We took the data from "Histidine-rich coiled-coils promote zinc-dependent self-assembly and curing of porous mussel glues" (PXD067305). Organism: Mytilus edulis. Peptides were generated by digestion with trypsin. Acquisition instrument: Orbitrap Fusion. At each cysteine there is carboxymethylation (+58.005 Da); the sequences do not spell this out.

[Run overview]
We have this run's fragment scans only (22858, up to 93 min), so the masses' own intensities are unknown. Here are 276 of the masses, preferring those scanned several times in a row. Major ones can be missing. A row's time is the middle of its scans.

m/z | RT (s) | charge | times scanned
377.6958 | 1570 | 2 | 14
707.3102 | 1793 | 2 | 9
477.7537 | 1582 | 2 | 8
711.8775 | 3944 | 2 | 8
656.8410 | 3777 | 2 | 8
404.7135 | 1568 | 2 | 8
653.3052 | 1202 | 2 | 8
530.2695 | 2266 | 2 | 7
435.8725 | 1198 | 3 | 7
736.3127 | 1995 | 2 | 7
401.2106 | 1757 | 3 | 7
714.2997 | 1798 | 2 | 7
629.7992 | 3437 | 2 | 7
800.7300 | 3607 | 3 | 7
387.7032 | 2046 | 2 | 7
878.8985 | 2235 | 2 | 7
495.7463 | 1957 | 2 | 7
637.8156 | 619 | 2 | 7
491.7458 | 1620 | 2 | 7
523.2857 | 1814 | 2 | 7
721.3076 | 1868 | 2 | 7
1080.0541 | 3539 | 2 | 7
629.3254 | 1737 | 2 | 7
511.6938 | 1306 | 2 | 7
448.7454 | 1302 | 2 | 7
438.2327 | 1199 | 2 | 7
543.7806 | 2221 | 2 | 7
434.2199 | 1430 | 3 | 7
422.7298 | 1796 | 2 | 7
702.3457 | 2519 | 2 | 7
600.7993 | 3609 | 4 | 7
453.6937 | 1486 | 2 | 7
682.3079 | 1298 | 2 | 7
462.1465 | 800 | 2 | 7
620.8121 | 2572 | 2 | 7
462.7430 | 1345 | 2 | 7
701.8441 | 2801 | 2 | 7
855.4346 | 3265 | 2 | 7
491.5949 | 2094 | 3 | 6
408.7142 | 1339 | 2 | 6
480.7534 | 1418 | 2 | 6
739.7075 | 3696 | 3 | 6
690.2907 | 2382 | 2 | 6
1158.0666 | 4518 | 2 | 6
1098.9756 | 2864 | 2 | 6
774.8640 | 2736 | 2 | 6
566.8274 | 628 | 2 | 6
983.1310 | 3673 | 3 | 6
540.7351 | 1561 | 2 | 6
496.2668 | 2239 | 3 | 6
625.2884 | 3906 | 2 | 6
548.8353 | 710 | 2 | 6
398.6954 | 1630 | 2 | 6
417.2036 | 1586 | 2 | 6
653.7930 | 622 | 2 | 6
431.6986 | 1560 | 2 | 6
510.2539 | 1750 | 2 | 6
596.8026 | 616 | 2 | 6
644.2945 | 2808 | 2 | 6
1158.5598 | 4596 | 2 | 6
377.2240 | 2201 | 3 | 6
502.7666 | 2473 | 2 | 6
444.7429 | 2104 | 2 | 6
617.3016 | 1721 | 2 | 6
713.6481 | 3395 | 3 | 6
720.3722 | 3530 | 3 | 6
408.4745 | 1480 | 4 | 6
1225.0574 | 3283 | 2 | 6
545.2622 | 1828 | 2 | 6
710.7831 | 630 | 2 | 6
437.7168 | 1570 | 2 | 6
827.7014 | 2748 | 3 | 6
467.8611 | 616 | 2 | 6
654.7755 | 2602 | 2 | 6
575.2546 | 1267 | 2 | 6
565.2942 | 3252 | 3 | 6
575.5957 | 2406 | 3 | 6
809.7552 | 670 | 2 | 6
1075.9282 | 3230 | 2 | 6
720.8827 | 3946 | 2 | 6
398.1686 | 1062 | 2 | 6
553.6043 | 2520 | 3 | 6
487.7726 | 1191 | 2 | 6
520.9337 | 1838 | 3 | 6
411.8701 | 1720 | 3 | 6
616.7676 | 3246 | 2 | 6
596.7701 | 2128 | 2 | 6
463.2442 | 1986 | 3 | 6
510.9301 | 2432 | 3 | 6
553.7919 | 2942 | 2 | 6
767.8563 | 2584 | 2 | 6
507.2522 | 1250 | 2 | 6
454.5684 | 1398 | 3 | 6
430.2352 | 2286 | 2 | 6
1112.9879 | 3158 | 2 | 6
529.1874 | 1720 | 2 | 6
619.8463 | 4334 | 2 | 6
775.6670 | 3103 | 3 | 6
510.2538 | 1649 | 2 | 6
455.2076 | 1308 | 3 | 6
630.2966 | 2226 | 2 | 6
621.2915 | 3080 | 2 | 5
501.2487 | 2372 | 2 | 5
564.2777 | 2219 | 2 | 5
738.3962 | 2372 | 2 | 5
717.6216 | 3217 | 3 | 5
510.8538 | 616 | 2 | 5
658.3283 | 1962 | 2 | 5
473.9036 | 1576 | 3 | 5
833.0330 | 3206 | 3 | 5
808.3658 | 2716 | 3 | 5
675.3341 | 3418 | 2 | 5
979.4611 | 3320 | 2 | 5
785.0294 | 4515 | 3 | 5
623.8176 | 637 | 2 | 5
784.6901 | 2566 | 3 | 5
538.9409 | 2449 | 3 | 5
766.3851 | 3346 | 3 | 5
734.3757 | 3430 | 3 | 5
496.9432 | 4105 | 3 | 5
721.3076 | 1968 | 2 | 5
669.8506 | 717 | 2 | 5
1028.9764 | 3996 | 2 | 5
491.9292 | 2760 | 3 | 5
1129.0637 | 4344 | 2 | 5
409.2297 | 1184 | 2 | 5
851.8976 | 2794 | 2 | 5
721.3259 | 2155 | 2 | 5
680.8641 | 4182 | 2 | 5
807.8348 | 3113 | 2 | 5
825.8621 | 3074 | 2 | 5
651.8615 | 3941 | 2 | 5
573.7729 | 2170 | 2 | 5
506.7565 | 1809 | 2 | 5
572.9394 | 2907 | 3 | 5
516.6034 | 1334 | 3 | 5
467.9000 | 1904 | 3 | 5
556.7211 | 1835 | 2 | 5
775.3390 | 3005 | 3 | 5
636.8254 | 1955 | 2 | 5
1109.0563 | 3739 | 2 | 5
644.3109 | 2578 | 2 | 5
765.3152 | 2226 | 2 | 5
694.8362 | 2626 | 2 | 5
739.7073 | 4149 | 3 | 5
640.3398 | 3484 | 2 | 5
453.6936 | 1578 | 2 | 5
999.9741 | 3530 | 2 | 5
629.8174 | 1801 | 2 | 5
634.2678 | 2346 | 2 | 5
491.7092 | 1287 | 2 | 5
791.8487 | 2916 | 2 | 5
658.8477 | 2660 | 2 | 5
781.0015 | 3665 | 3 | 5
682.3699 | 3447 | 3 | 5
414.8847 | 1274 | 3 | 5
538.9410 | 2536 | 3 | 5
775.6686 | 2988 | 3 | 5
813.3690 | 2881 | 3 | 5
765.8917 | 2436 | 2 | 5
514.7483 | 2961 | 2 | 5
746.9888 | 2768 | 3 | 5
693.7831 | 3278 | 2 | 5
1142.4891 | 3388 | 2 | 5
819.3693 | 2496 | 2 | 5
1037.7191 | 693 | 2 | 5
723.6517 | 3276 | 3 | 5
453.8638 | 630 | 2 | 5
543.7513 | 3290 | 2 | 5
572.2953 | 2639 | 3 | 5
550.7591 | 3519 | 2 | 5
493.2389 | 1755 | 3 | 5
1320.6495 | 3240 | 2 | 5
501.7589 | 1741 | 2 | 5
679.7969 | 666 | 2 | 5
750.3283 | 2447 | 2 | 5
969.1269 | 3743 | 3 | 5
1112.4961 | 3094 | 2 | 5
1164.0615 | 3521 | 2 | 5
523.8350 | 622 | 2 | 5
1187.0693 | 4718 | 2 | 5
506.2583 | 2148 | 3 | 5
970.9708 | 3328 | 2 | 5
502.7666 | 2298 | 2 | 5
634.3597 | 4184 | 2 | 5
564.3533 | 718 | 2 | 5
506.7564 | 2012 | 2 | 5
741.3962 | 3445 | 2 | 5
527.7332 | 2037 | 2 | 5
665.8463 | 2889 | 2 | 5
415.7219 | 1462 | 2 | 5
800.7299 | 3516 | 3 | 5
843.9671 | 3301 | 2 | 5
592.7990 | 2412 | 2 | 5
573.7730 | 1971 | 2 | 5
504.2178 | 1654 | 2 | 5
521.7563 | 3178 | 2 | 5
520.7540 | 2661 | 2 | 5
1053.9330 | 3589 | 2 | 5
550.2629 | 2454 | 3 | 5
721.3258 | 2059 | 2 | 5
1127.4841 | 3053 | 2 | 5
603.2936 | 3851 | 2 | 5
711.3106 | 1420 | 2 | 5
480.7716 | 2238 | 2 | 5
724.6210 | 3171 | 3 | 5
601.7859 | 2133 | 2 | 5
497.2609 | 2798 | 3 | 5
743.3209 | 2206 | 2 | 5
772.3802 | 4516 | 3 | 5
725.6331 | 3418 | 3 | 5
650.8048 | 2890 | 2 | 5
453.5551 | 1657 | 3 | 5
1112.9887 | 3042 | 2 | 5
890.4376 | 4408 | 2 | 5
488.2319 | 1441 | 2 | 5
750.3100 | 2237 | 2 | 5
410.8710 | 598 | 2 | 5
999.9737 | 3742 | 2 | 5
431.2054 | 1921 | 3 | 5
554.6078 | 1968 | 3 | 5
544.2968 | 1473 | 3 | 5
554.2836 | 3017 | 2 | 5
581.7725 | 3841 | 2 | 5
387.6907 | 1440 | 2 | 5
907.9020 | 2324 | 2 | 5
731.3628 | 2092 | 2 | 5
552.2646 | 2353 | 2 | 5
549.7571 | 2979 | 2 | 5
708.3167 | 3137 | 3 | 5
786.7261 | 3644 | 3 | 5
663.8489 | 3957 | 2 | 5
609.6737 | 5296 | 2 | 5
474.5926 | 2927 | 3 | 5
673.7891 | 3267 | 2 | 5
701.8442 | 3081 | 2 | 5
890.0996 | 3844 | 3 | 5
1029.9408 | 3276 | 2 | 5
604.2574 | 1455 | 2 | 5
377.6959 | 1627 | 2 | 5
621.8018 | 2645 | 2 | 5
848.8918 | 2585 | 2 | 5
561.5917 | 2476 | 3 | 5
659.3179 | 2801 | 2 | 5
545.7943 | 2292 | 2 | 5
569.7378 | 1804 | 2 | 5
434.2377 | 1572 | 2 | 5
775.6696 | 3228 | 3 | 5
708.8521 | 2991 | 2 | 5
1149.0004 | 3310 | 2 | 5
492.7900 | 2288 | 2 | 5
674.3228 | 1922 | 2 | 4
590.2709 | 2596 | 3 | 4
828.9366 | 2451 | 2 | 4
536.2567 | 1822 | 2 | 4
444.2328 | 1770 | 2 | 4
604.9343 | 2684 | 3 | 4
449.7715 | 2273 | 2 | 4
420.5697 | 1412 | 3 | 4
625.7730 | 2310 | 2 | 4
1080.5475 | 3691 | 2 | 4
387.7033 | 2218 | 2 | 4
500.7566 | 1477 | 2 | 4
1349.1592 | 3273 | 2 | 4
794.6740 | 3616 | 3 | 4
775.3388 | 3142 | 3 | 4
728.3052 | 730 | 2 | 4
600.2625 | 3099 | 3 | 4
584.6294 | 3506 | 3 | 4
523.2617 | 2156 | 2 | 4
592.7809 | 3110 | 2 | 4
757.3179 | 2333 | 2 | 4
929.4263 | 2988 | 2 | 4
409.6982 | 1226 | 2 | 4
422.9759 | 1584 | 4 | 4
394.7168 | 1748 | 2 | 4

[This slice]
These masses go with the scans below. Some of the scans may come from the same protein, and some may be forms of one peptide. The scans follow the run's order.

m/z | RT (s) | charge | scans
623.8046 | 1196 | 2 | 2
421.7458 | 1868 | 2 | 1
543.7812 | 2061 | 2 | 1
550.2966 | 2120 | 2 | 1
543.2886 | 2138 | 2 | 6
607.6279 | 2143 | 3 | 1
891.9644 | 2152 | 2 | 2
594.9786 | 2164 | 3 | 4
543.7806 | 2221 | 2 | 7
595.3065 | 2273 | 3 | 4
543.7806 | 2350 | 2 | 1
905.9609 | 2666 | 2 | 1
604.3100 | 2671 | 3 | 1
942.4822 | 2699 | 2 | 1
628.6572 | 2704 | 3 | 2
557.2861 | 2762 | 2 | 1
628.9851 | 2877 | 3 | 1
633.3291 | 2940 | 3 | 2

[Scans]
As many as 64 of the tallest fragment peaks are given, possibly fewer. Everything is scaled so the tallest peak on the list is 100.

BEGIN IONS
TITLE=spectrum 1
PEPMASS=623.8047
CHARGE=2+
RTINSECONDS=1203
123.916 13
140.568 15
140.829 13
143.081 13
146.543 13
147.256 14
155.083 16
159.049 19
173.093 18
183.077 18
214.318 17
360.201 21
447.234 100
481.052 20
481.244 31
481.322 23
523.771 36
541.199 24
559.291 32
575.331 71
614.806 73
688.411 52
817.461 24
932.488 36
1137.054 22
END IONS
What each peak is:
360.201: y3 +ANR
447.234: y4 +S
575.331: y5 +K
688.411: y6 +L
817.461: y7 +E
932.488: y8 +N[Deamidated]
523.771: y9++ +N
559.291: y10++ +A
183.077: b2-H2O
541.199: b5-H2O
173.093: a2
614.806: prec-H2O++
Rank 1: EANN[Deamidated]ELKSANR (95%)
Protein: Paramyosin (MEDL_24660, A0A8S3RM96)

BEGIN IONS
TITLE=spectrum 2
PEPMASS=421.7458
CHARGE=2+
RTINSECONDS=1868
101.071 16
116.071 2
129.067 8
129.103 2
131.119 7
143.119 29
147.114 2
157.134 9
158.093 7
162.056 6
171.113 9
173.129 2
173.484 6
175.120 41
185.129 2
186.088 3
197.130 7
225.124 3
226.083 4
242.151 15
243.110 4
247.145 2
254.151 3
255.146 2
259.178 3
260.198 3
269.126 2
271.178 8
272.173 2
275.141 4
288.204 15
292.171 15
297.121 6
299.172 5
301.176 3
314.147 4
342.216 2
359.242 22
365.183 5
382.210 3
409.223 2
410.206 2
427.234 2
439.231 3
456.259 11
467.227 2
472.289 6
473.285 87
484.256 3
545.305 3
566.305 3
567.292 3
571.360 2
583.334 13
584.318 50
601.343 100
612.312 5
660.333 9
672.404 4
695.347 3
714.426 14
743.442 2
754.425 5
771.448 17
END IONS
What each peak is:
175.120: y1 +R
288.204: y2 +L
359.242: y3 +A
473.285: y4 +N
601.343: y5 +Q
301.176: y5++
714.426: y6 +L
771.448: y7 +G
129.067: b2 +AG
242.151: b3 +L
484.256: b5 +QN
158.093: y1-NH3
271.178: y2-NH3
342.216: y3-NH3
456.259: y4-NH3
584.318: y5-NH3
754.425: y7-NH3
467.227: b5-NH3
101.071: a2
143.119: internal GL-CO
157.134: internal AL-CO
171.113: internal GL
185.129: internal AL
186.088: internal NA
243.110: internal QN
299.172: internal GLQ
314.147: internal QNA
427.234: internal LQNA
Rank 1: AGLQNALR (99%)
Protein: Paramyosin (MEDL_24660, A0A8S3RM96)

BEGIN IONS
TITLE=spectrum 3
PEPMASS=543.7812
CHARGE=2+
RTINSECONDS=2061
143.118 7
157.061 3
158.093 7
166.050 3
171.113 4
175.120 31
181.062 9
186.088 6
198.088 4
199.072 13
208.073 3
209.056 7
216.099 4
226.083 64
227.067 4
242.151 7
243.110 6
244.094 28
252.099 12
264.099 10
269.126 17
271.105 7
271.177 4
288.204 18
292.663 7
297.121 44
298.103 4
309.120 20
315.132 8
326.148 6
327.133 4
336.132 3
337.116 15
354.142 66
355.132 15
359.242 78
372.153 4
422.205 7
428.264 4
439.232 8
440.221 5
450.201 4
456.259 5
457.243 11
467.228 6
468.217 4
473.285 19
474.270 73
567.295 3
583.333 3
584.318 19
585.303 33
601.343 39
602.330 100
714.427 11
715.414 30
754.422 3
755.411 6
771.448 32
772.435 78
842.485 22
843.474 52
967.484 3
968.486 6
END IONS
Relative to scan 2, this peptide measures about 244.07 Da heavier. Recurring here: that scan's y1, y2 and y3.
What each peak is:
175.120: y1 +R
288.204: y2 +L
359.242: y3 +A
474.270: y4 +N[Deamidated]
602.330: y5 +Q
715.414: y6 +L
772.435: y7 +G
843.474: y8 +A
244.094: b2 +EN
315.132: b3 +A
372.153: b4 +G
158.093: y1-NH3
271.177: y2-NH3
456.259: y4-H2O
457.243: y4-NH3
585.303: y5-NH3
755.411: y7-NH3
226.083: b2-H2O
227.067: b2-NH3
297.121: b3-H2O
298.103: b3-NH3
354.142: b4-H2O
467.228: b5-H2O
216.099: a2
143.118: internal GL-CO
171.113: internal GL
186.088: internal NA
242.151: internal LQ
243.110: internal NAG
Rank 1: ENAGLQN[Deamidated]ALR (95%)
Protein: Paramyosin (MEDL_24660, A0A8S3RM96)

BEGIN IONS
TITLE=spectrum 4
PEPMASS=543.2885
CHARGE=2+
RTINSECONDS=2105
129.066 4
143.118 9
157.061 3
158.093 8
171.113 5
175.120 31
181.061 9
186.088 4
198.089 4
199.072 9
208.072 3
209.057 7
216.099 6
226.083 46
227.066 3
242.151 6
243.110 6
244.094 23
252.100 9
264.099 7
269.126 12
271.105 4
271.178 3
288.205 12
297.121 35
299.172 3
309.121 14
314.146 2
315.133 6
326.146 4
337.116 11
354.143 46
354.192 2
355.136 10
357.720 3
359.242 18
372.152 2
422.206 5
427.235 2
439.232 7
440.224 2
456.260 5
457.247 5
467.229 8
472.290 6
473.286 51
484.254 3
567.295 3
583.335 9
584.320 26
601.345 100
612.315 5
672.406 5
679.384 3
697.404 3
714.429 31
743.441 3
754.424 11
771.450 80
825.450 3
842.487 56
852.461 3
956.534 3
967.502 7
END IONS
Relative to scan 3, this peptide measures about 0.99 Da lighter. Shared peaks include that scan's b2, b3, b4, y1, y2 and y3. Moved by the same mass: that scan's y4 to 473.286, y5 to 601.345, y6 to 714.429, y7 to 771.450, y8 to 842.487.
What each peak is:
175.120: y1 +R
288.205: y2 +L
359.242: y3 +A
473.286: y4 +N
601.345: y5 +Q
714.429: y6 +L
357.720: y6++
771.450: y7 +G
842.487: y8 +A
956.534: y9 +N
244.094: b2 +EN
315.133: b3 +A
372.152: b4 +G
158.093: y1-NH3
271.178: y2-NH3
456.260: y4-NH3
584.320: y5-NH3
697.404: y6-NH3
754.424: y7-NH3
226.083: b2-H2O
227.066: b2-NH3
297.121: b3-H2O
354.143: b4-H2O
467.229: b5-H2O
216.099: a2
129.066: internal AG
143.118: internal GL-CO
171.113: internal GL
186.088: internal NA
242.151: internal LQ
243.110: internal QN
299.172: internal GLQ
314.146: internal QNA
427.235: internal LQNA
Rank 1: ENAGLQNALR (99%)
Protein: Paramyosin (MEDL_24660, A0A8S3RM96)

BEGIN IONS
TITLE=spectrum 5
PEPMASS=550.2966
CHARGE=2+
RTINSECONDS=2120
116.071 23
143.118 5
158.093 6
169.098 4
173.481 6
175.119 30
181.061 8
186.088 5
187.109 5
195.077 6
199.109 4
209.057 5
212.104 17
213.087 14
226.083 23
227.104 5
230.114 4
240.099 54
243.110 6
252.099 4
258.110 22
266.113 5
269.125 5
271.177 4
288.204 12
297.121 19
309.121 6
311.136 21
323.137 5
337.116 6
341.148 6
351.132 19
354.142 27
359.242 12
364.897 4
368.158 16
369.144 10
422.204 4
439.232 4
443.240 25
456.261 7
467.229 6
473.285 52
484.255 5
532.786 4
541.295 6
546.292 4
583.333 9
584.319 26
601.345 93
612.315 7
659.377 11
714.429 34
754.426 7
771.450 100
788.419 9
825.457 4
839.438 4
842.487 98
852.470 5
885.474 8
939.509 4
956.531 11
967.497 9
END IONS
Against scan 4, this peptide measures about 14.02 Da heavier. The peaks in common include scan 4's y2, y3, y4, y5, y6, y7, y8 and y9. Shifted by that mass: that scan's b2 to 258.110.
What each peak is:
175.119: y1 +R
288.204: y2 +L
359.242: y3 +A
473.285: y4 +N
601.345: y5 +Q
714.429: y6 +L
771.450: y7 +G
842.487: y8 +A
956.531: y9 +N
258.110: b2 +E[Methyl]N
158.093: y1-NH3
271.177: y2-NH3
456.261: y4-NH3
584.319: y5-NH3
754.426: y7-NH3
825.457: y8-NH3
939.509: y9-NH3
240.099: b2-H2O
311.136: b3-H2O
368.158: b4-H2O
369.144: b4-NH3
116.071: a1
230.114: a2
541.295: prec-H2O++
186.088: internal NA
243.110: internal QN
Rank 1: E[Methyl]NAGLQNALR (90%)
Protein: Paramyosin (MEDL_24660, A0A8S3RM96)

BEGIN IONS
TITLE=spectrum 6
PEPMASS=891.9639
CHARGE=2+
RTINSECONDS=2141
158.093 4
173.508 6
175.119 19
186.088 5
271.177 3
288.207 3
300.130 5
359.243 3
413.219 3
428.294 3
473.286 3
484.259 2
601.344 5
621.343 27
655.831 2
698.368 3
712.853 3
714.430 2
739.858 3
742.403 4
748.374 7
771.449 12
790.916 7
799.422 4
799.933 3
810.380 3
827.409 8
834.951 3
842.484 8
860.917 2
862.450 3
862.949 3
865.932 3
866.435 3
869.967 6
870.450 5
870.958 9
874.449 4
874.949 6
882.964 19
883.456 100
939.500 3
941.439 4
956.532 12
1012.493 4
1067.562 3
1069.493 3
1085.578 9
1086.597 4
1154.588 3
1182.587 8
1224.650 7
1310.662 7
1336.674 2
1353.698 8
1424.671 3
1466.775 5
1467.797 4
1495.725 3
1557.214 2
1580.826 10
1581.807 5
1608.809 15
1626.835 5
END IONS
Against scan 4, this peptide measures about 697.35 Da heavier. The peaks in common include that scan's y2, y3, y4, y5, y6, y7, y8 and y9. Moved by the same mass: scan 4's b2 to 941.439 (b8 here), b3 to 1012.493 (b9 here), b4 to 1069.493 (b10 here).
What each peak is:
175.119: y1 +R
288.207: y2 +L
359.243: y3 +A
473.286: y4 +N
601.344: y5 +Q
714.430: y6 +L
771.449: y7 +G
842.484: y8 +A
956.532: y9 +N
1085.578: y10 +E
621.343: y11++ +R
742.403: y13++ +LE
799.422: y14++ +N
834.951: y15++ +A
186.088: b2 +NA
300.130: b3 +N
413.219: b4 +L
698.368: b6 +ER
827.409: b7 +E
941.439: b8 +N
1012.493: b9 +A
1069.493: b10 +G
1182.587: b11 +L
1310.662: b12 +Q
655.831: b12++
1424.671: b13 +N
712.853: b13++
1495.725: b14 +A
748.374: b14++
1608.809: b15 +L
271.177: y2-NH3
939.500: y9-NH3
1067.562: y10-H2O
1224.650: y11-NH3
1353.698: y12-NH3
1466.775: y13-NH3
1580.826: y14-NH3
790.916: y14-NH3++
810.380: b7-NH3
739.858: b14-NH3++
158.093: a2
882.964: prec-H2O++
883.456: prec-NH3++
Rank 1: NANLERENAGLQNALR (99%)
Protein: Paramyosin (MEDL_24660, A0A8S3RM96)

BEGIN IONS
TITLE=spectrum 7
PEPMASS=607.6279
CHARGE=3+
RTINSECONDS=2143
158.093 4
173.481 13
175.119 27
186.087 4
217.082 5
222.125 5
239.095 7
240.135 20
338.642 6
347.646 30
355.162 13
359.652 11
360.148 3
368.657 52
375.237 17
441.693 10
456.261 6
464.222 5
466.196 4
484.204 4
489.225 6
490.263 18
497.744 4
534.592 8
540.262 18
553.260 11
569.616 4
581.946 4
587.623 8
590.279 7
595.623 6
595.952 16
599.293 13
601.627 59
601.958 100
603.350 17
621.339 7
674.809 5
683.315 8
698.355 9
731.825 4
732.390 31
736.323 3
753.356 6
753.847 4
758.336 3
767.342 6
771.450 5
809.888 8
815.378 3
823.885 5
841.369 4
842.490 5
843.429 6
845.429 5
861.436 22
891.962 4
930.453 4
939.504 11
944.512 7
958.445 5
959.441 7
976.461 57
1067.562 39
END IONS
Against scan 6, this peptide measures about 37.95 Da heavier. The peaks in common include that scan's b2, y1, y7, y8 and y11++. Moved by the same mass, divided by the ion's charge: scan 6's b12++ to 674.809, b13++ to 731.825, b14++ to 767.342.
What each peak is:
175.119: y1 +R
771.450: y7
842.490: y8 +A
621.339: y11++ +REN
569.616: y15+++
186.087: b2 +NA
368.657: b6++
674.809: b12++
731.825: b13++ +N
767.342: b14++ +A
823.885: b15++ +L
456.261: y4-NH3
939.504: y9-NH3
1067.562: y10-H2O
809.888: y14-NH3++
359.652: b6-H2O++
360.148: b6-NH3++
758.336: b14-H2O++
815.378: b15-NH3++
158.093: a2
601.627: prec-H2O+++
601.958: prec-NH3+++
Rank 1: NANLERENAGLQNALR with a calcium ion in place of two protons (+37.947 Da) (unlocalised) (90%)
Protein: Paramyosin (MEDL_24660, A0A8S3RM96)

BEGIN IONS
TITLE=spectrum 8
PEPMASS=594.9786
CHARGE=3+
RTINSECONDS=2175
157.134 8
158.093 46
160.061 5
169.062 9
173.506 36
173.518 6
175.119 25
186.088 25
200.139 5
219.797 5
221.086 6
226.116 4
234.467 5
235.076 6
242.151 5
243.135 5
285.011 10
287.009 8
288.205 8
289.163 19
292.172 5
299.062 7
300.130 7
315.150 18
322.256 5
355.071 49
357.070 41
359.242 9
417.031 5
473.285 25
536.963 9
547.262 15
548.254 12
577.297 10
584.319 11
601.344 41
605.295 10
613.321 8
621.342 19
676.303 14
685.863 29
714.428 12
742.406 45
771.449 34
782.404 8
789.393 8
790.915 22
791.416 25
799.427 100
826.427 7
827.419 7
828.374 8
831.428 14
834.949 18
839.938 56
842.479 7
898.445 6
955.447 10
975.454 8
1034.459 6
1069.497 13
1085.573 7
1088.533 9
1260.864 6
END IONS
The same neutral mass as scan 6, in a different charge state. The peaks in common include that scan's y5, y6, y7, y10, y11++, y13++, y14++ and y15++.
What each peak is:
175.119: y1 +R
288.205: y2 +L
359.242: y3 +A
473.285: y4 +N
601.344: y5 +Q
714.428: y6 +L
771.449: y7 +G
1085.573: y10 +ENA
621.342: y11++ +R
685.863: y12++ +E
742.406: y13++ +L
799.427: y14++ +N
834.949: y15++ +A
186.088: b2 +NA
300.130: b3 +N
1069.497: b10
584.319: y5-NH3
790.915: y14-NH3++
826.427: y15-NH3++
169.062: b2-NH3
158.093: a2
242.151: internal LQ
243.135: internal LE
791.416: y14-NH3++ iso1
Rank 1: NANLERENAGLQNALR (99%)
Protein: Paramyosin (MEDL_24660, A0A8S3RM96)

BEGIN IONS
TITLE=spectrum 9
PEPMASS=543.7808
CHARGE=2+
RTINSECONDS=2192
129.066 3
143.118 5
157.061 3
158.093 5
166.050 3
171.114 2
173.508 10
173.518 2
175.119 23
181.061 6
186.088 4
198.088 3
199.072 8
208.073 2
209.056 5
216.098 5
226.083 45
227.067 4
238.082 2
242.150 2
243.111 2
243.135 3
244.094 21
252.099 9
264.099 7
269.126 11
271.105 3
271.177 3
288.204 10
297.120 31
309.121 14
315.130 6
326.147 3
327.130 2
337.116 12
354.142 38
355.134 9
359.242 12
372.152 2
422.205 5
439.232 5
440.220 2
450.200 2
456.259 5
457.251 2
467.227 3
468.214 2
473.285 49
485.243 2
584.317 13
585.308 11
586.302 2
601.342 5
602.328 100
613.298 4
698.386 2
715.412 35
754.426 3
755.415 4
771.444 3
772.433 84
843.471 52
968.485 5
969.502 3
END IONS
The same precursor as scan 3, but 2 min later. A modification may sit on another residue here, which would move the fragments between the two sites. The peaks in common include scan 3's b4, y1, y2, y3, y5, y6, y7 and y8.
What each peak is:
175.119: y1 +R
288.204: y2 +L
359.242: y3 +A
473.285: y4 +N
602.328: y5 +Q[Deamidated]
715.412: y6 +L
772.433: y7 +G
843.471: y8 +A
244.094: b2 +EN
315.130: b3 +A
372.152: b4 +G
158.093: y1-NH3
271.177: y2-NH3
456.259: y4-NH3
698.386: y6-NH3
755.415: y7-NH3
226.083: b2-H2O
227.067: b2-NH3
297.120: b3-H2O
354.142: b4-H2O
467.227: b5-H2O
468.214: b5-NH3
216.098: a2
129.066: internal AG
143.118: internal GL-CO
171.114: internal GL
186.088: internal NA
242.150: internal AGL
243.111: internal NAG
243.135: internal LQ[Deamidated]
Rank 1: ENAGLQ[Deamidated]NALR (98%)
Protein: Paramyosin (MEDL_24660, A0A8S3RM96)

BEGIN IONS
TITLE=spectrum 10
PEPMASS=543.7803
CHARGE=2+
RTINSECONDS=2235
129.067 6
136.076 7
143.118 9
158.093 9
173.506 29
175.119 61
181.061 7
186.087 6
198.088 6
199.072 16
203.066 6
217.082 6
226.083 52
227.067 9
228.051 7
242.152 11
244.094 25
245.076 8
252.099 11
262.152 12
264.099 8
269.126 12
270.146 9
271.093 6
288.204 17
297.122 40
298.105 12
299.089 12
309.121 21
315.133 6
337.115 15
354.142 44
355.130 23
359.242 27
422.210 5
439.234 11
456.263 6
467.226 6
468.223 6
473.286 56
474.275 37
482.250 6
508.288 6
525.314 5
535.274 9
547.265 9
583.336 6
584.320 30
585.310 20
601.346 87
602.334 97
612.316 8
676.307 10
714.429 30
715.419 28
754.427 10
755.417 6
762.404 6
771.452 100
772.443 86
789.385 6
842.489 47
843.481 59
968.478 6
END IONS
Same precursor as scan 9. The peaks in common include scan 9's y1, y2, y3, y4, y5, y6, y7 and y8.
What each peak is:
175.119: y1 +R
288.204: y2 +L
359.242: y3 +A
473.286: y4 +N
602.334: y5 +Q[Deamidated]
715.419: y6 +L
772.443: y7 +G
843.481: y8 +A
244.094: b2 +EN
315.133: b3 +A
158.093: y1-NH3
456.263: y4-NH3
585.310: y5-NH3
755.417: y7-NH3
226.083: b2-H2O
227.067: b2-NH3
297.122: b3-H2O
298.105: b3-NH3
354.142: b4-H2O
355.130: b4-NH3
467.226: b5-H2O
535.274: prec-NH3++
129.067: internal AG
186.087: internal NA
242.152: internal AGL
Rank 1: ENAGLQ[Deamidated]NALR (60%); alternatively ENAGLQN[Deamidated]ALR (35%)
Positional isomers that this scan does not fully resolve.
Protein: Paramyosin (MEDL_24660, A0A8S3RM96)

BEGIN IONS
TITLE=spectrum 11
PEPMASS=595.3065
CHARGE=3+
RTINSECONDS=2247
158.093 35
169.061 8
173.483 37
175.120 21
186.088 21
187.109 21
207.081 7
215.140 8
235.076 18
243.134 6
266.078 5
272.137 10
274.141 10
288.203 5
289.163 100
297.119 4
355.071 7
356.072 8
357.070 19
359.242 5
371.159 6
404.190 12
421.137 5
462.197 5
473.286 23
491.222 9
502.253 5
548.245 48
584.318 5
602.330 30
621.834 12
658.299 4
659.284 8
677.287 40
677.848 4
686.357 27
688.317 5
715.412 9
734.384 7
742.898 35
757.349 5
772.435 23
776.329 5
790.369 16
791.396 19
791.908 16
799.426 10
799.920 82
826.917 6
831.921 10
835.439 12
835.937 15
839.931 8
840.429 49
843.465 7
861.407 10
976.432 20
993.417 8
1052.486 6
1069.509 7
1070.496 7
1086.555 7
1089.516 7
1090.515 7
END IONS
Compared with scan 8, this peptide measures about 0.98 Da heavier. The peaks in common include scan 8's b2, b10, y1, y2, y3 and y4. Moved by the same mass, divided by the ion's charge: scan 8's y5 to 602.330, y6 to 715.412, y7 to 772.435, y10 to 1086.555, y11++ to 621.834.
What each peak is:
175.120: y1 +R
288.203: y2 +L
359.242: y3 +A
473.286: y4 +N
602.330: y5 +Q[Deamidated]
715.412: y6 +L
772.435: y7 +G
843.465: y8 +A
1086.555: y10 +EN
621.834: y11++ +R
686.357: y12++ +E
742.898: y13++ +L
799.920: y14++ +N
835.439: y15++ +A
186.088: b2 +NA
1069.509: b10
677.848: y12-NH3++
734.384: y13-NH3++
826.917: y15-NH3++
169.061: b2-NH3
1052.486: b10-NH3
158.093: a2
272.137: a3
215.140: internal LE-CO
243.134: internal LE
835.937: y15++ iso1
Rank 1: NANLERENAGLQ[Deamidated]NALR (95%)
Protein: Paramyosin (MEDL_24660, A0A8S3RM96)

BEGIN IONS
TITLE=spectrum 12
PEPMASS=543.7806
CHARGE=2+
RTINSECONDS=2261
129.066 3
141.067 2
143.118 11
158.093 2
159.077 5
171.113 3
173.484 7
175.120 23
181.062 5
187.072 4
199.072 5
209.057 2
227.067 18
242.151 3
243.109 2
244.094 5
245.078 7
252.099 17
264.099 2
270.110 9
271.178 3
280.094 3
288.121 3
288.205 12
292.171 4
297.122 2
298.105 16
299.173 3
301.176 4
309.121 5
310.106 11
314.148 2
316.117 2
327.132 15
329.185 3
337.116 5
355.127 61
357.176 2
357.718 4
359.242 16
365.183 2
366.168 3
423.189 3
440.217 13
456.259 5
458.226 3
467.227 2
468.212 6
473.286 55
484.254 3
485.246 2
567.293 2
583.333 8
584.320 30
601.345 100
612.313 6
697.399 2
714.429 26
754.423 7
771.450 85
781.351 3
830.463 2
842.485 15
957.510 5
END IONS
Same precursor as scan 9. A modification may sit on another residue here, which would move the fragments between the two sites. Shared peaks include scan 9's y1, y2, y3 and y4.
What each peak is:
175.120: y1 +R
288.205: y2 +L
359.242: y3 +A
473.286: y4 +N
601.345: y5 +Q
301.176: y5++
714.429: y6 +L
357.718: y6++
771.450: y7 +G
842.485: y8 +A
957.510: y9 +N[Deamidated]
245.078: b2 +EN[Deamidated]
316.117: b3 +A
158.093: y1-NH3
271.178: y2-NH3
456.259: y4-NH3
584.320: y5-NH3
697.399: y6-NH3
754.423: y7-NH3
227.067: b2-H2O
298.105: b3-H2O
355.127: b4-H2O
468.212: b5-H2O
781.351: b8-H2O
288.121: a3
129.066: internal AG
143.118: internal GL-CO
159.077: internal N[Deamidated]A-CO
171.113: internal GL
187.072: internal N[Deamidated]A
242.151: internal LQ
243.109: internal QN
244.094: internal N[Deamidated]AG
299.173: internal GLQ
314.148: internal QNA
357.176: internal N[Deamidated]AGL
Rank 1: EN[Deamidated]AGLQNALR (99%)
Protein: Paramyosin (MEDL_24660, A0A8S3RM96)

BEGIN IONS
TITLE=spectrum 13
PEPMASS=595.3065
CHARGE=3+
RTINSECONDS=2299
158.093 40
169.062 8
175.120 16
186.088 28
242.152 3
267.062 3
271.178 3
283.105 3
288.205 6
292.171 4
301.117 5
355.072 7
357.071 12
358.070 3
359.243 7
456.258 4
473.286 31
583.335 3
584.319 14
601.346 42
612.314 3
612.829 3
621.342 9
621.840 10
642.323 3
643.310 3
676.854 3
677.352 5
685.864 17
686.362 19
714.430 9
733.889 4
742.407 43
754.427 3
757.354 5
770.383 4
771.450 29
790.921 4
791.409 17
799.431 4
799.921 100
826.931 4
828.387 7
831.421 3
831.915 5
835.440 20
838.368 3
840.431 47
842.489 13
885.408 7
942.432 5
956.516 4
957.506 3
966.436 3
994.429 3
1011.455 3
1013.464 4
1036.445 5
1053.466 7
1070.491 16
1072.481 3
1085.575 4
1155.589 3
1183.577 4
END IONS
The same precursor as scan 11. A modification may sit on another residue here, which would move the fragments between the two sites. Recurring here: that scan's b2, y1, y2, y3, y4, y14++ and y15++.
What each peak is:
175.120: y1 +R
288.205: y2 +L
359.243: y3 +A
473.286: y4 +N
601.346: y5 +Q
714.430: y6 +L
771.450: y7 +G
842.489: y8 +A
1085.575: y10 +EN
621.342: y11++ +R
685.864: y12++ +E
742.407: y13++ +L
799.921: y14++ +N[Deamidated]
835.440: y15++ +A
186.088: b2 +NA
301.117: b3 +N[Deamidated]
828.387: b7
942.432: b8 +N
1013.464: b9 +A
1070.491: b10 +G
1183.577: b11 +L
271.178: y2-NH3
456.258: y4-NH3
584.319: y5-NH3
754.427: y7-NH3
612.829: y11-NH3++
676.854: y12-H2O++
677.352: y12-NH3++
733.889: y13-NH3++
790.921: y14-H2O++
791.409: y14-NH3++
826.931: y15-NH3++
169.062: b2-NH3
283.105: b3-H2O
1053.466: b10-NH3
158.093: a2
1155.589: a11
242.152: internal LQ
621.840: y11++ iso1
686.362: y12++ iso1
Rank 1: NAN[Deamidated]LERENAGLQNALR (99%)
Protein: Paramyosin (MEDL_24660, A0A8S3RM96)

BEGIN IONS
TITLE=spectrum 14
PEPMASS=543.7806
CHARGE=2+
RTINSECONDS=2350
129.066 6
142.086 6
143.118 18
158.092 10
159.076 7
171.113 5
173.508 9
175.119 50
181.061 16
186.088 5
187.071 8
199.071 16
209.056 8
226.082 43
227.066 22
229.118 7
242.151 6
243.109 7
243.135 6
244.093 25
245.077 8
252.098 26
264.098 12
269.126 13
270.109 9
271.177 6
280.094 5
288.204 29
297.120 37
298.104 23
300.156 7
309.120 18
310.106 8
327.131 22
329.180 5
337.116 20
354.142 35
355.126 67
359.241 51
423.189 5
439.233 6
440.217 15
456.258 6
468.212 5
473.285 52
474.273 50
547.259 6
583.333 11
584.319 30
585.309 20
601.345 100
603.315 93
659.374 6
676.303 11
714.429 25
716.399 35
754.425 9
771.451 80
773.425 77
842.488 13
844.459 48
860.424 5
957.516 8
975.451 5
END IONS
Same precursor as scan 12. Shared peaks include that scan's y2, y3, y4, y5, y6, y7, y8 and y9.
What each peak is:
175.119: y1 +R
288.204: y2 +L
359.241: y3 +A
473.285: y4 +N
601.345: y5 +Q
714.429: y6 +L
771.451: y7 +G
842.488: y8 +A
957.516: y9 +N[Deamidated]
245.077: b2 +EN[Deamidated]
158.092: y1-NH3
271.177: y2-NH3
456.258: y4-NH3
584.319: y5-NH3
754.425: y7-NH3
227.066: b2-H2O
298.104: b3-H2O
355.126: b4-H2O
468.212: b5-H2O
129.066: internal AG
143.118: internal GL-CO
159.076: internal N[Deamidated]A-CO
171.113: internal GL
186.088: internal NA
187.071: internal N[Deamidated]A
242.151: internal LQ
243.109: internal QN
244.093: internal N[Deamidated]AG
Rank 1: EN[Deamidated]AGLQNALR (98%)
Protein: Paramyosin (MEDL_24660, A0A8S3RM96)

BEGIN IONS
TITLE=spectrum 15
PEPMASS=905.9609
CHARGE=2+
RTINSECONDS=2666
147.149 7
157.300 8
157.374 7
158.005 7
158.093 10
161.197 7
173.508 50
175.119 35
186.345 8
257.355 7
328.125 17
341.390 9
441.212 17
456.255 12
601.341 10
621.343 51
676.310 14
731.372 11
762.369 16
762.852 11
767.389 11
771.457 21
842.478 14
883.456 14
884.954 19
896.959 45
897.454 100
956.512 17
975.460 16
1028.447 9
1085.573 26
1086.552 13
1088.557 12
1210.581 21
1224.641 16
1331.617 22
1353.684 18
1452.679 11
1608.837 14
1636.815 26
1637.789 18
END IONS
Against scan 8, this peptide measures about 27.99 Da heavier. Shared peaks include scan 8's y1, y5, y7, y10 and y11++. Moved by the same mass: that scan's b3 to 328.125.
What each peak is:
175.119: y1 +R
601.341: y5
771.457: y7 +GL
842.478: y8 +A
956.512: y9 +N
1085.573: y10 +E
621.343: y11++ +R
328.125: b3 +[Formyl]-NAN
441.212: b4 +L
1210.581: b11
1452.679: b13 +QN
762.369: b14++ +A
1636.815: b15 +L
158.093: y1-NH3
456.255: y4-NH3
1224.641: y11-NH3
1353.684: y12-NH3
896.959: prec-H2O++
897.454: prec-NH3++
Rank 1: [Formyl]-NANLERENAGLQNALR (90%)
Protein: Paramyosin (MEDL_24660, A0A8S3RM96)

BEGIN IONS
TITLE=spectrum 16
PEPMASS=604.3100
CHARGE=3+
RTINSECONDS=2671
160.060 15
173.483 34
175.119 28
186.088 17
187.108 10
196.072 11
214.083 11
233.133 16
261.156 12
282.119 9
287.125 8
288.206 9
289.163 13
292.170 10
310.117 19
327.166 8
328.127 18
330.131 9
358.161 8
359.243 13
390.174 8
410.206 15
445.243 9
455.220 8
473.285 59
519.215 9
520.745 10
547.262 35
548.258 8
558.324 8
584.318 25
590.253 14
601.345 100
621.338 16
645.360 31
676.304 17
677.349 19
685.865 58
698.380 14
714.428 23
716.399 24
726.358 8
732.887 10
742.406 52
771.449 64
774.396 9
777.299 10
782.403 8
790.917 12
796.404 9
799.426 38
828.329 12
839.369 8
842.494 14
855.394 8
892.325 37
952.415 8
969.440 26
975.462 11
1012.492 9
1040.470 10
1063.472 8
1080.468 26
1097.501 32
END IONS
The same neutral mass as scan 15, in a different charge state and at about the same time. Recurring here: that scan's b3, y1, y5, y7, y8 and y11++.
What each peak is:
175.119: y1 +R
288.206: y2 +L
359.243: y3 +A
473.285: y4 +N
601.345: y5 +Q
714.428: y6 +L
771.449: y7 +G
842.494: y8 +A
621.338: y11++ +REN
685.865: y12++ +E
742.406: y13++ +L
799.426: y14++ +N
214.083: b2 +[Formyl]-NA
328.127: b3 +N
726.358: b6 +LER
855.394: b7 +E
969.440: b8 +N
1040.470: b9 +A
520.745: b9++
1097.501: b10 +G
584.318: y5-NH3
677.349: y12-NH3++
790.917: y14-NH3++
196.072: b2-H2O
310.117: b3-H2O
952.415: b8-NH3
1080.468: b10-NH3
186.088: a2
Rank 1: [Formyl]-NANLERENAGLQNALR (80%)
Protein: Paramyosin (MEDL_24660, A0A8S3RM96), if the peptide is right

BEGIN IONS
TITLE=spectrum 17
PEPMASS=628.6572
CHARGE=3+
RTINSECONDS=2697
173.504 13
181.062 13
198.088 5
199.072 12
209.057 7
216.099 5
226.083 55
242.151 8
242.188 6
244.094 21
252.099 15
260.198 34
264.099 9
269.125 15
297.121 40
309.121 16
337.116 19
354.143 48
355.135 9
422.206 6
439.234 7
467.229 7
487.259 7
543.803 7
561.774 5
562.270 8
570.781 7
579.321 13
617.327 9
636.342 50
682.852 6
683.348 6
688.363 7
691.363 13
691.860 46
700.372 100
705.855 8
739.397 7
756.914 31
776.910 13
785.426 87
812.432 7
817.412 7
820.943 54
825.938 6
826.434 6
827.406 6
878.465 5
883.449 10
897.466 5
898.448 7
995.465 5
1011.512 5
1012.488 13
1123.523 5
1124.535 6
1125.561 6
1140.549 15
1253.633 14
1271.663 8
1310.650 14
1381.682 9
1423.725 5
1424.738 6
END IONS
What each peak is:
260.198: y2 +LK
617.327: y5 +NNE
688.363: y6 +A
817.412: y7 +E
487.259: y8++ +R
543.803: y9++ +L
579.321: y10++ +A
636.342: y11++ +N
700.372: y12++ +Q
756.914: y13++ +L
785.426: y14++ +G
820.943: y15++ +A
244.094: b2 +EN
1381.682: b13
242.188: y2-H2O
691.363: y12-H2O++
691.860: y12-NH3++
776.910: y14-NH3++
812.432: y15-NH3++
226.083: b2-H2O
297.121: b3-H2O
354.143: b4-H2O
467.229: b5-H2O
216.099: a2
242.151: internal LQ
Rank 1: ENAGLQNALREANNELK (99%)
Protein: Paramyosin (MEDL_24660, A0A8S3RM96)

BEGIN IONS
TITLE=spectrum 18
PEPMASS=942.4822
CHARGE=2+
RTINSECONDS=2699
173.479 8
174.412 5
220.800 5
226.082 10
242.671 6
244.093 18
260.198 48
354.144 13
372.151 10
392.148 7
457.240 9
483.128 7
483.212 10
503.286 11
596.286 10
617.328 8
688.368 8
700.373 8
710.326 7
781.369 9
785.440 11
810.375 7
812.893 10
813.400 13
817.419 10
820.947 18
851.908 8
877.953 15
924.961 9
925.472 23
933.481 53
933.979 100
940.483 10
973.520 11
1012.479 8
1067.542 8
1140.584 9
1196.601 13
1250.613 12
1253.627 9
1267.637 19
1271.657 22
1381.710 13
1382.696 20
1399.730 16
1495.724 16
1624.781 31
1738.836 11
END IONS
Same neutral mass as scan 17, at another charge and at about the same time. The peaks in common include that scan's b2, y2, y5, y6, y7, y12++ and y15++.
What each peak is:
260.198: y2 +LK
503.286: y4 +NE
617.328: y5 +N
688.368: y6 +A
817.419: y7 +E
973.520: y8 +R
1271.657: y11 +NAL
1399.730: y12 +Q
700.373: y12++
820.947: y15++ +AGL
877.953: y16++ +N
244.093: b2 +EN
372.151: b4 +AG
1067.542: b10
1196.601: b11 +E
1267.637: b12 +A
1495.724: b14 +NN
1624.781: b15 +E
812.893: b15++
1140.584: y10-NH3
1381.710: y12-H2O
1382.696: y12-NH3
226.082: b2-H2O
354.144: b4-H2O
1250.613: b12-NH3
933.481: prec-H2O++
933.979: prec-NH3++
813.400: b15++ iso1
Rank 1: ENAGLQNALREANNELK (99%)
Protein: Paramyosin (MEDL_24660, A0A8S3RM96)

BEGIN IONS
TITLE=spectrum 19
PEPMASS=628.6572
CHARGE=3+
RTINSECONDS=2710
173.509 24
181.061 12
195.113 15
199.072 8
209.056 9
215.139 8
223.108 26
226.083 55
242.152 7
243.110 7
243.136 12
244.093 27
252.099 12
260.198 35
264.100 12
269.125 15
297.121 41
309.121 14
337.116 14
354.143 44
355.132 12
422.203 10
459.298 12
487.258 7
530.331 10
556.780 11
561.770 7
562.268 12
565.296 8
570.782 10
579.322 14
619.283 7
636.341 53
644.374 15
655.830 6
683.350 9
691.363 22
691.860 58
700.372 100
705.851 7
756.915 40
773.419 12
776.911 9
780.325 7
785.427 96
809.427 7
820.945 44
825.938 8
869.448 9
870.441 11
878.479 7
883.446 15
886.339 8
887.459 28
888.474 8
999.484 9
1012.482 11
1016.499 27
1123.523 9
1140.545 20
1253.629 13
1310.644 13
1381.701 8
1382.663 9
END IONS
Same precursor as scan 17 and at about the same time. Recurring here: scan 17's y2, y8++, y10++, y11++, y12++, y13++, y14++ and y15++.
What each peak is:
260.198: y2 +LK
487.258: y8++
579.322: y10++ +AL
636.341: y11++ +N
700.372: y12++ +Q
756.915: y13++ +L
785.427: y14++ +G
820.945: y15++ +A
244.093: b2 +EN
1381.701: b13
691.363: y12-H2O++
691.860: y12-NH3++
776.911: y14-NH3++
869.448: y16-NH3++
226.083: b2-H2O
297.121: b3-H2O
354.143: b4-H2O
355.132: b4-NH3
215.139: internal EL-CO
242.152: internal LQ
243.110: internal QN
243.136: internal EL
Rank 1: ENAGLQNALREANNELK (98%)
Protein: Paramyosin (MEDL_24660, A0A8S3RM96)

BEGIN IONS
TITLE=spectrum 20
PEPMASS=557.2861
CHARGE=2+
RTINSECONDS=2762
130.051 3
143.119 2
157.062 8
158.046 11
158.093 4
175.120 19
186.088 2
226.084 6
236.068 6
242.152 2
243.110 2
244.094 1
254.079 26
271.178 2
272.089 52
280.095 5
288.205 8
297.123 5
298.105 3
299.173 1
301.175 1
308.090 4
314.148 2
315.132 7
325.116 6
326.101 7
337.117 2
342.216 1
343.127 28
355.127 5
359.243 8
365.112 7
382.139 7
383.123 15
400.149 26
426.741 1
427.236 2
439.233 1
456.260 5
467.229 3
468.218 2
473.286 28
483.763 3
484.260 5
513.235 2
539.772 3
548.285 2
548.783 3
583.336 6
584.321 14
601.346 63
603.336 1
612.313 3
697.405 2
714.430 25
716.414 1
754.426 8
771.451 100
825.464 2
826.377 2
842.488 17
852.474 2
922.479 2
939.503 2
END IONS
Against scan 4, this peptide measures about 28.00 Da heavier. Shared peaks include scan 4's y1, y2, y3, y4, y5, y6, y7 and y8. Moved by the same mass: scan 4's b2 to 272.089, b3 to 343.127, b4 to 400.149.
What each peak is:
175.120: y1 +R
288.205: y2 +L
359.243: y3 +A
473.286: y4 +N
601.346: y5 +Q
301.175: y5++
714.430: y6 +L
771.451: y7 +G
842.488: y8 +A
158.046: b1 +[Formyl]-E
272.089: b2 +N
343.127: b3 +A
400.149: b4 +G
513.235: b5 +L
826.377: b8 +QNA
158.093: y1-NH3
271.178: y2-NH3
342.216: y3-NH3
456.260: y4-NH3
584.321: y5-NH3
697.405: y6-NH3
754.426: y7-NH3
825.464: y8-NH3
939.503: y9-NH3
254.079: b2-H2O
325.116: b3-H2O
326.101: b3-NH3
382.139: b4-H2O
383.123: b4-NH3
130.051: a1
244.094: a2
315.132: a3
548.285: prec-H2O++
186.088: internal NA
242.152: internal LQ
243.110: internal QN
299.173: internal GLQ
314.148: internal QNA
427.236: internal LQNA
548.783: prec-H2O++ iso1
Rank 1: [Formyl]-ENAGLQNALR (90%)
Protein: Paramyosin (MEDL_24660, A0A8S3RM96)

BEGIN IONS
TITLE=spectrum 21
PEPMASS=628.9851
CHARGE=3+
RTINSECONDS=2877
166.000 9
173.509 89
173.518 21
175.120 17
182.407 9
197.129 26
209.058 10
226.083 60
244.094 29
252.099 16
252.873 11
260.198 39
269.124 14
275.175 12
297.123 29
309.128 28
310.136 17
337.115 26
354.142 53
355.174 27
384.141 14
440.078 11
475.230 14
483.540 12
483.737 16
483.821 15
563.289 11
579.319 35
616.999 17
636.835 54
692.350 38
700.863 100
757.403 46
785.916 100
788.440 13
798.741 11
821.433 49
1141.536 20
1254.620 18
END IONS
Against scan 18, the neutral mass is about 0.98 Da heavier. Recurring here: that scan's b2 and y2. Moved by the same mass, divided by the ion's charge: scan 18's y12++ to 700.863, y15++ to 821.433.
What each peak is:
260.198: y2 +LK
579.319: y10++
636.835: y11++ +N[Deamidated]
700.863: y12++ +Q
757.403: y13++ +L
785.916: y14++ +G
821.433: y15++ +A
244.094: b2 +EN
692.350: y12-NH3++
226.083: b2-H2O
297.123: b3-H2O
354.142: b4-H2O
Rank 1: ENAGLQN[Deamidated]ALREANNELK (75%); alternatively ENAGLQNALREANN[Deamidated]ELK (5%); alternatively ENAGLQNALREAN[Deamidated]NELK (5%)
Positional isomers that this scan does not fully resolve.
Protein: Paramyosin (MEDL_24660, A0A8S3RM96)

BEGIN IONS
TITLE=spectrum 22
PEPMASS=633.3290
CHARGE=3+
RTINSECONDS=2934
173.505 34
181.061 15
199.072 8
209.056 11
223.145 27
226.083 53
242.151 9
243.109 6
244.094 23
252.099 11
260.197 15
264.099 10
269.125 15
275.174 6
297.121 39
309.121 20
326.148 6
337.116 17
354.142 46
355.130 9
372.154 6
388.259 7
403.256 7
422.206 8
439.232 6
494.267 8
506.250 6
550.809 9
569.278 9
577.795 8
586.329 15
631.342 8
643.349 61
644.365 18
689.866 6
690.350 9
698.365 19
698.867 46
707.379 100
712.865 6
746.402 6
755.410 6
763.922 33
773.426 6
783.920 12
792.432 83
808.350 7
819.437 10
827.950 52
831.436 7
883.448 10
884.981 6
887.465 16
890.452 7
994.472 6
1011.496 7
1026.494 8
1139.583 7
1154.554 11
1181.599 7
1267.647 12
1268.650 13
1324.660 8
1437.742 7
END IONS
Against scan 18, this peptide measures about 14.02 Da heavier. The peaks in common include that scan's b2, b4, b12 and y2. Shifted by that mass, divided by the ion's charge: that scan's y5 to 631.342, y12++ to 707.379, y15++ to 827.950, y16++ to 884.981.
What each peak is:
260.197: y2 +LK
403.256: y3 +E[Methyl]
631.342: y5 +NN
494.267: y8++ +REA
550.809: y9++ +L
586.329: y10++ +A
643.349: y11++ +N
707.379: y12++ +Q
763.922: y13++ +L
792.432: y14++ +G
827.950: y15++ +A
884.981: y16++ +N
244.094: b2 +EN
372.154: b4 +AG
1267.647: b12
698.867: y12-NH3++
755.410: y13-NH3++
783.920: y14-NH3++
819.437: y15-NH3++
226.083: b2-H2O
297.121: b3-H2O
354.142: b4-H2O
355.130: b4-NH3
242.151: internal LQ
243.109: internal QN
1268.650: b12 iso1
Rank 1: ENAGLQNALREANNE[Methyl]LK (90%)
Protein: Paramyosin (MEDL_24660, A0A8S3RM96)

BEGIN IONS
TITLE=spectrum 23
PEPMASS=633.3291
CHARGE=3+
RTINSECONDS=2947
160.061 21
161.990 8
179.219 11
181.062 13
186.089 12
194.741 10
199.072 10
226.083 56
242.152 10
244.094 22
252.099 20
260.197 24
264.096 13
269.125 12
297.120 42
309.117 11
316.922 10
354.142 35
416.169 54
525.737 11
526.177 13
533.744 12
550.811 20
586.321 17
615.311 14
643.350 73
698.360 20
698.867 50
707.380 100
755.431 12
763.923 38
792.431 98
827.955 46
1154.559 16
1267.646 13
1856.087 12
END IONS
What each peak is:
260.197: y2 +LK
550.811: y9++
643.350: y11++ +NA
707.380: y12++ +Q
763.923: y13++ +L
792.431: y14++ +G
827.955: y15++ +A
244.094: b2 +EN
1267.646: b12
698.867: y12-NH3++
226.083: b2-H2O
297.120: b3-H2O
354.142: b4-H2O
186.089: internal NA
242.152: internal LQ
Rank 1: ENAGLQNALREANNE[Methyl]LK (45%); alternatively ENAGLQNALRE[Methyl]ANNELK (35%)
Positional isomers that this scan does not fully resolve.
Protein: Paramyosin (MEDL_24660, A0A8S3RM96)

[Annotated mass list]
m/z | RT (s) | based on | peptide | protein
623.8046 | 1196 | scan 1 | EANN[Deamidated]ELKSANR | Paramyosin (A0A8S3RM96)
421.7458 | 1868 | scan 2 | AGLQNALR | Paramyosin (A0A8S3RM96)
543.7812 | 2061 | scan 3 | ENAGLQN[Deamidated]ALR | Paramyosin (A0A8S3RM96)
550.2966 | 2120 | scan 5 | E[Methyl]NAGLQNALR | Paramyosin (A0A8S3RM96)
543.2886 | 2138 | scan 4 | ENAGLQNALR | Paramyosin (A0A8S3RM96)
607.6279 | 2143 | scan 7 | NANLERENAGLQNALR + a calcium ion in place of two protons (+37.947 Da) (site open) | Paramyosin (A0A8S3RM96)
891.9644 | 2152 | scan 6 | NANLERENAGLQNALR | Paramyosin (A0A8S3RM96)
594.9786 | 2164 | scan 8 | NANLERENAGLQNALR | Paramyosin (A0A8S3RM96)
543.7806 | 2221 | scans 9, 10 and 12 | EN[Deamidated]AGLQNALR | Paramyosin (A0A8S3RM96)
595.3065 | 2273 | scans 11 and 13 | NAN[Deamidated]LERENAGLQNALR | Paramyosin (A0A8S3RM96)
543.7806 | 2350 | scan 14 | EN[Deamidated]AGLQNALR | Paramyosin (A0A8S3RM96)
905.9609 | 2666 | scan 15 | [Formyl]-NANLERENAGLQNALR | Paramyosin (A0A8S3RM96)
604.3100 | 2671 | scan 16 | [Formyl]-NANLERENAGLQNALR (uncertain) | Paramyosin (A0A8S3RM96), if the peptide is right
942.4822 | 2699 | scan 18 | ENAGLQNALREANNELK | Paramyosin (A0A8S3RM96)
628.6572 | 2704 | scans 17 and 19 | ENAGLQNALREANNELK | Paramyosin (A0A8S3RM96)
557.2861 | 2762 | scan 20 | [Formyl]-ENAGLQNALR | Paramyosin (A0A8S3RM96)
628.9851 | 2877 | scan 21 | ENAGLQN[Deamidated]ALREANNELK (site uncertain) | Paramyosin (A0A8S3RM96)
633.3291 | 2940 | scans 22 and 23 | ENAGLQNALREANNE[Methyl]LK | Paramyosin (A0A8S3RM96)

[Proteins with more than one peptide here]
- Scans 1, 2, 3, 4, 5, 6, 7, 8, 9, 10, 11, 12, 13, 14, 15, 17, 18, 19, 20, 21, 22 and 23: 5 peptides of Paramyosin (MEDL_24660, A0A8S3RM96). These scans cover residues 421-447 of its 869 residues. Scan 16 may belong here too.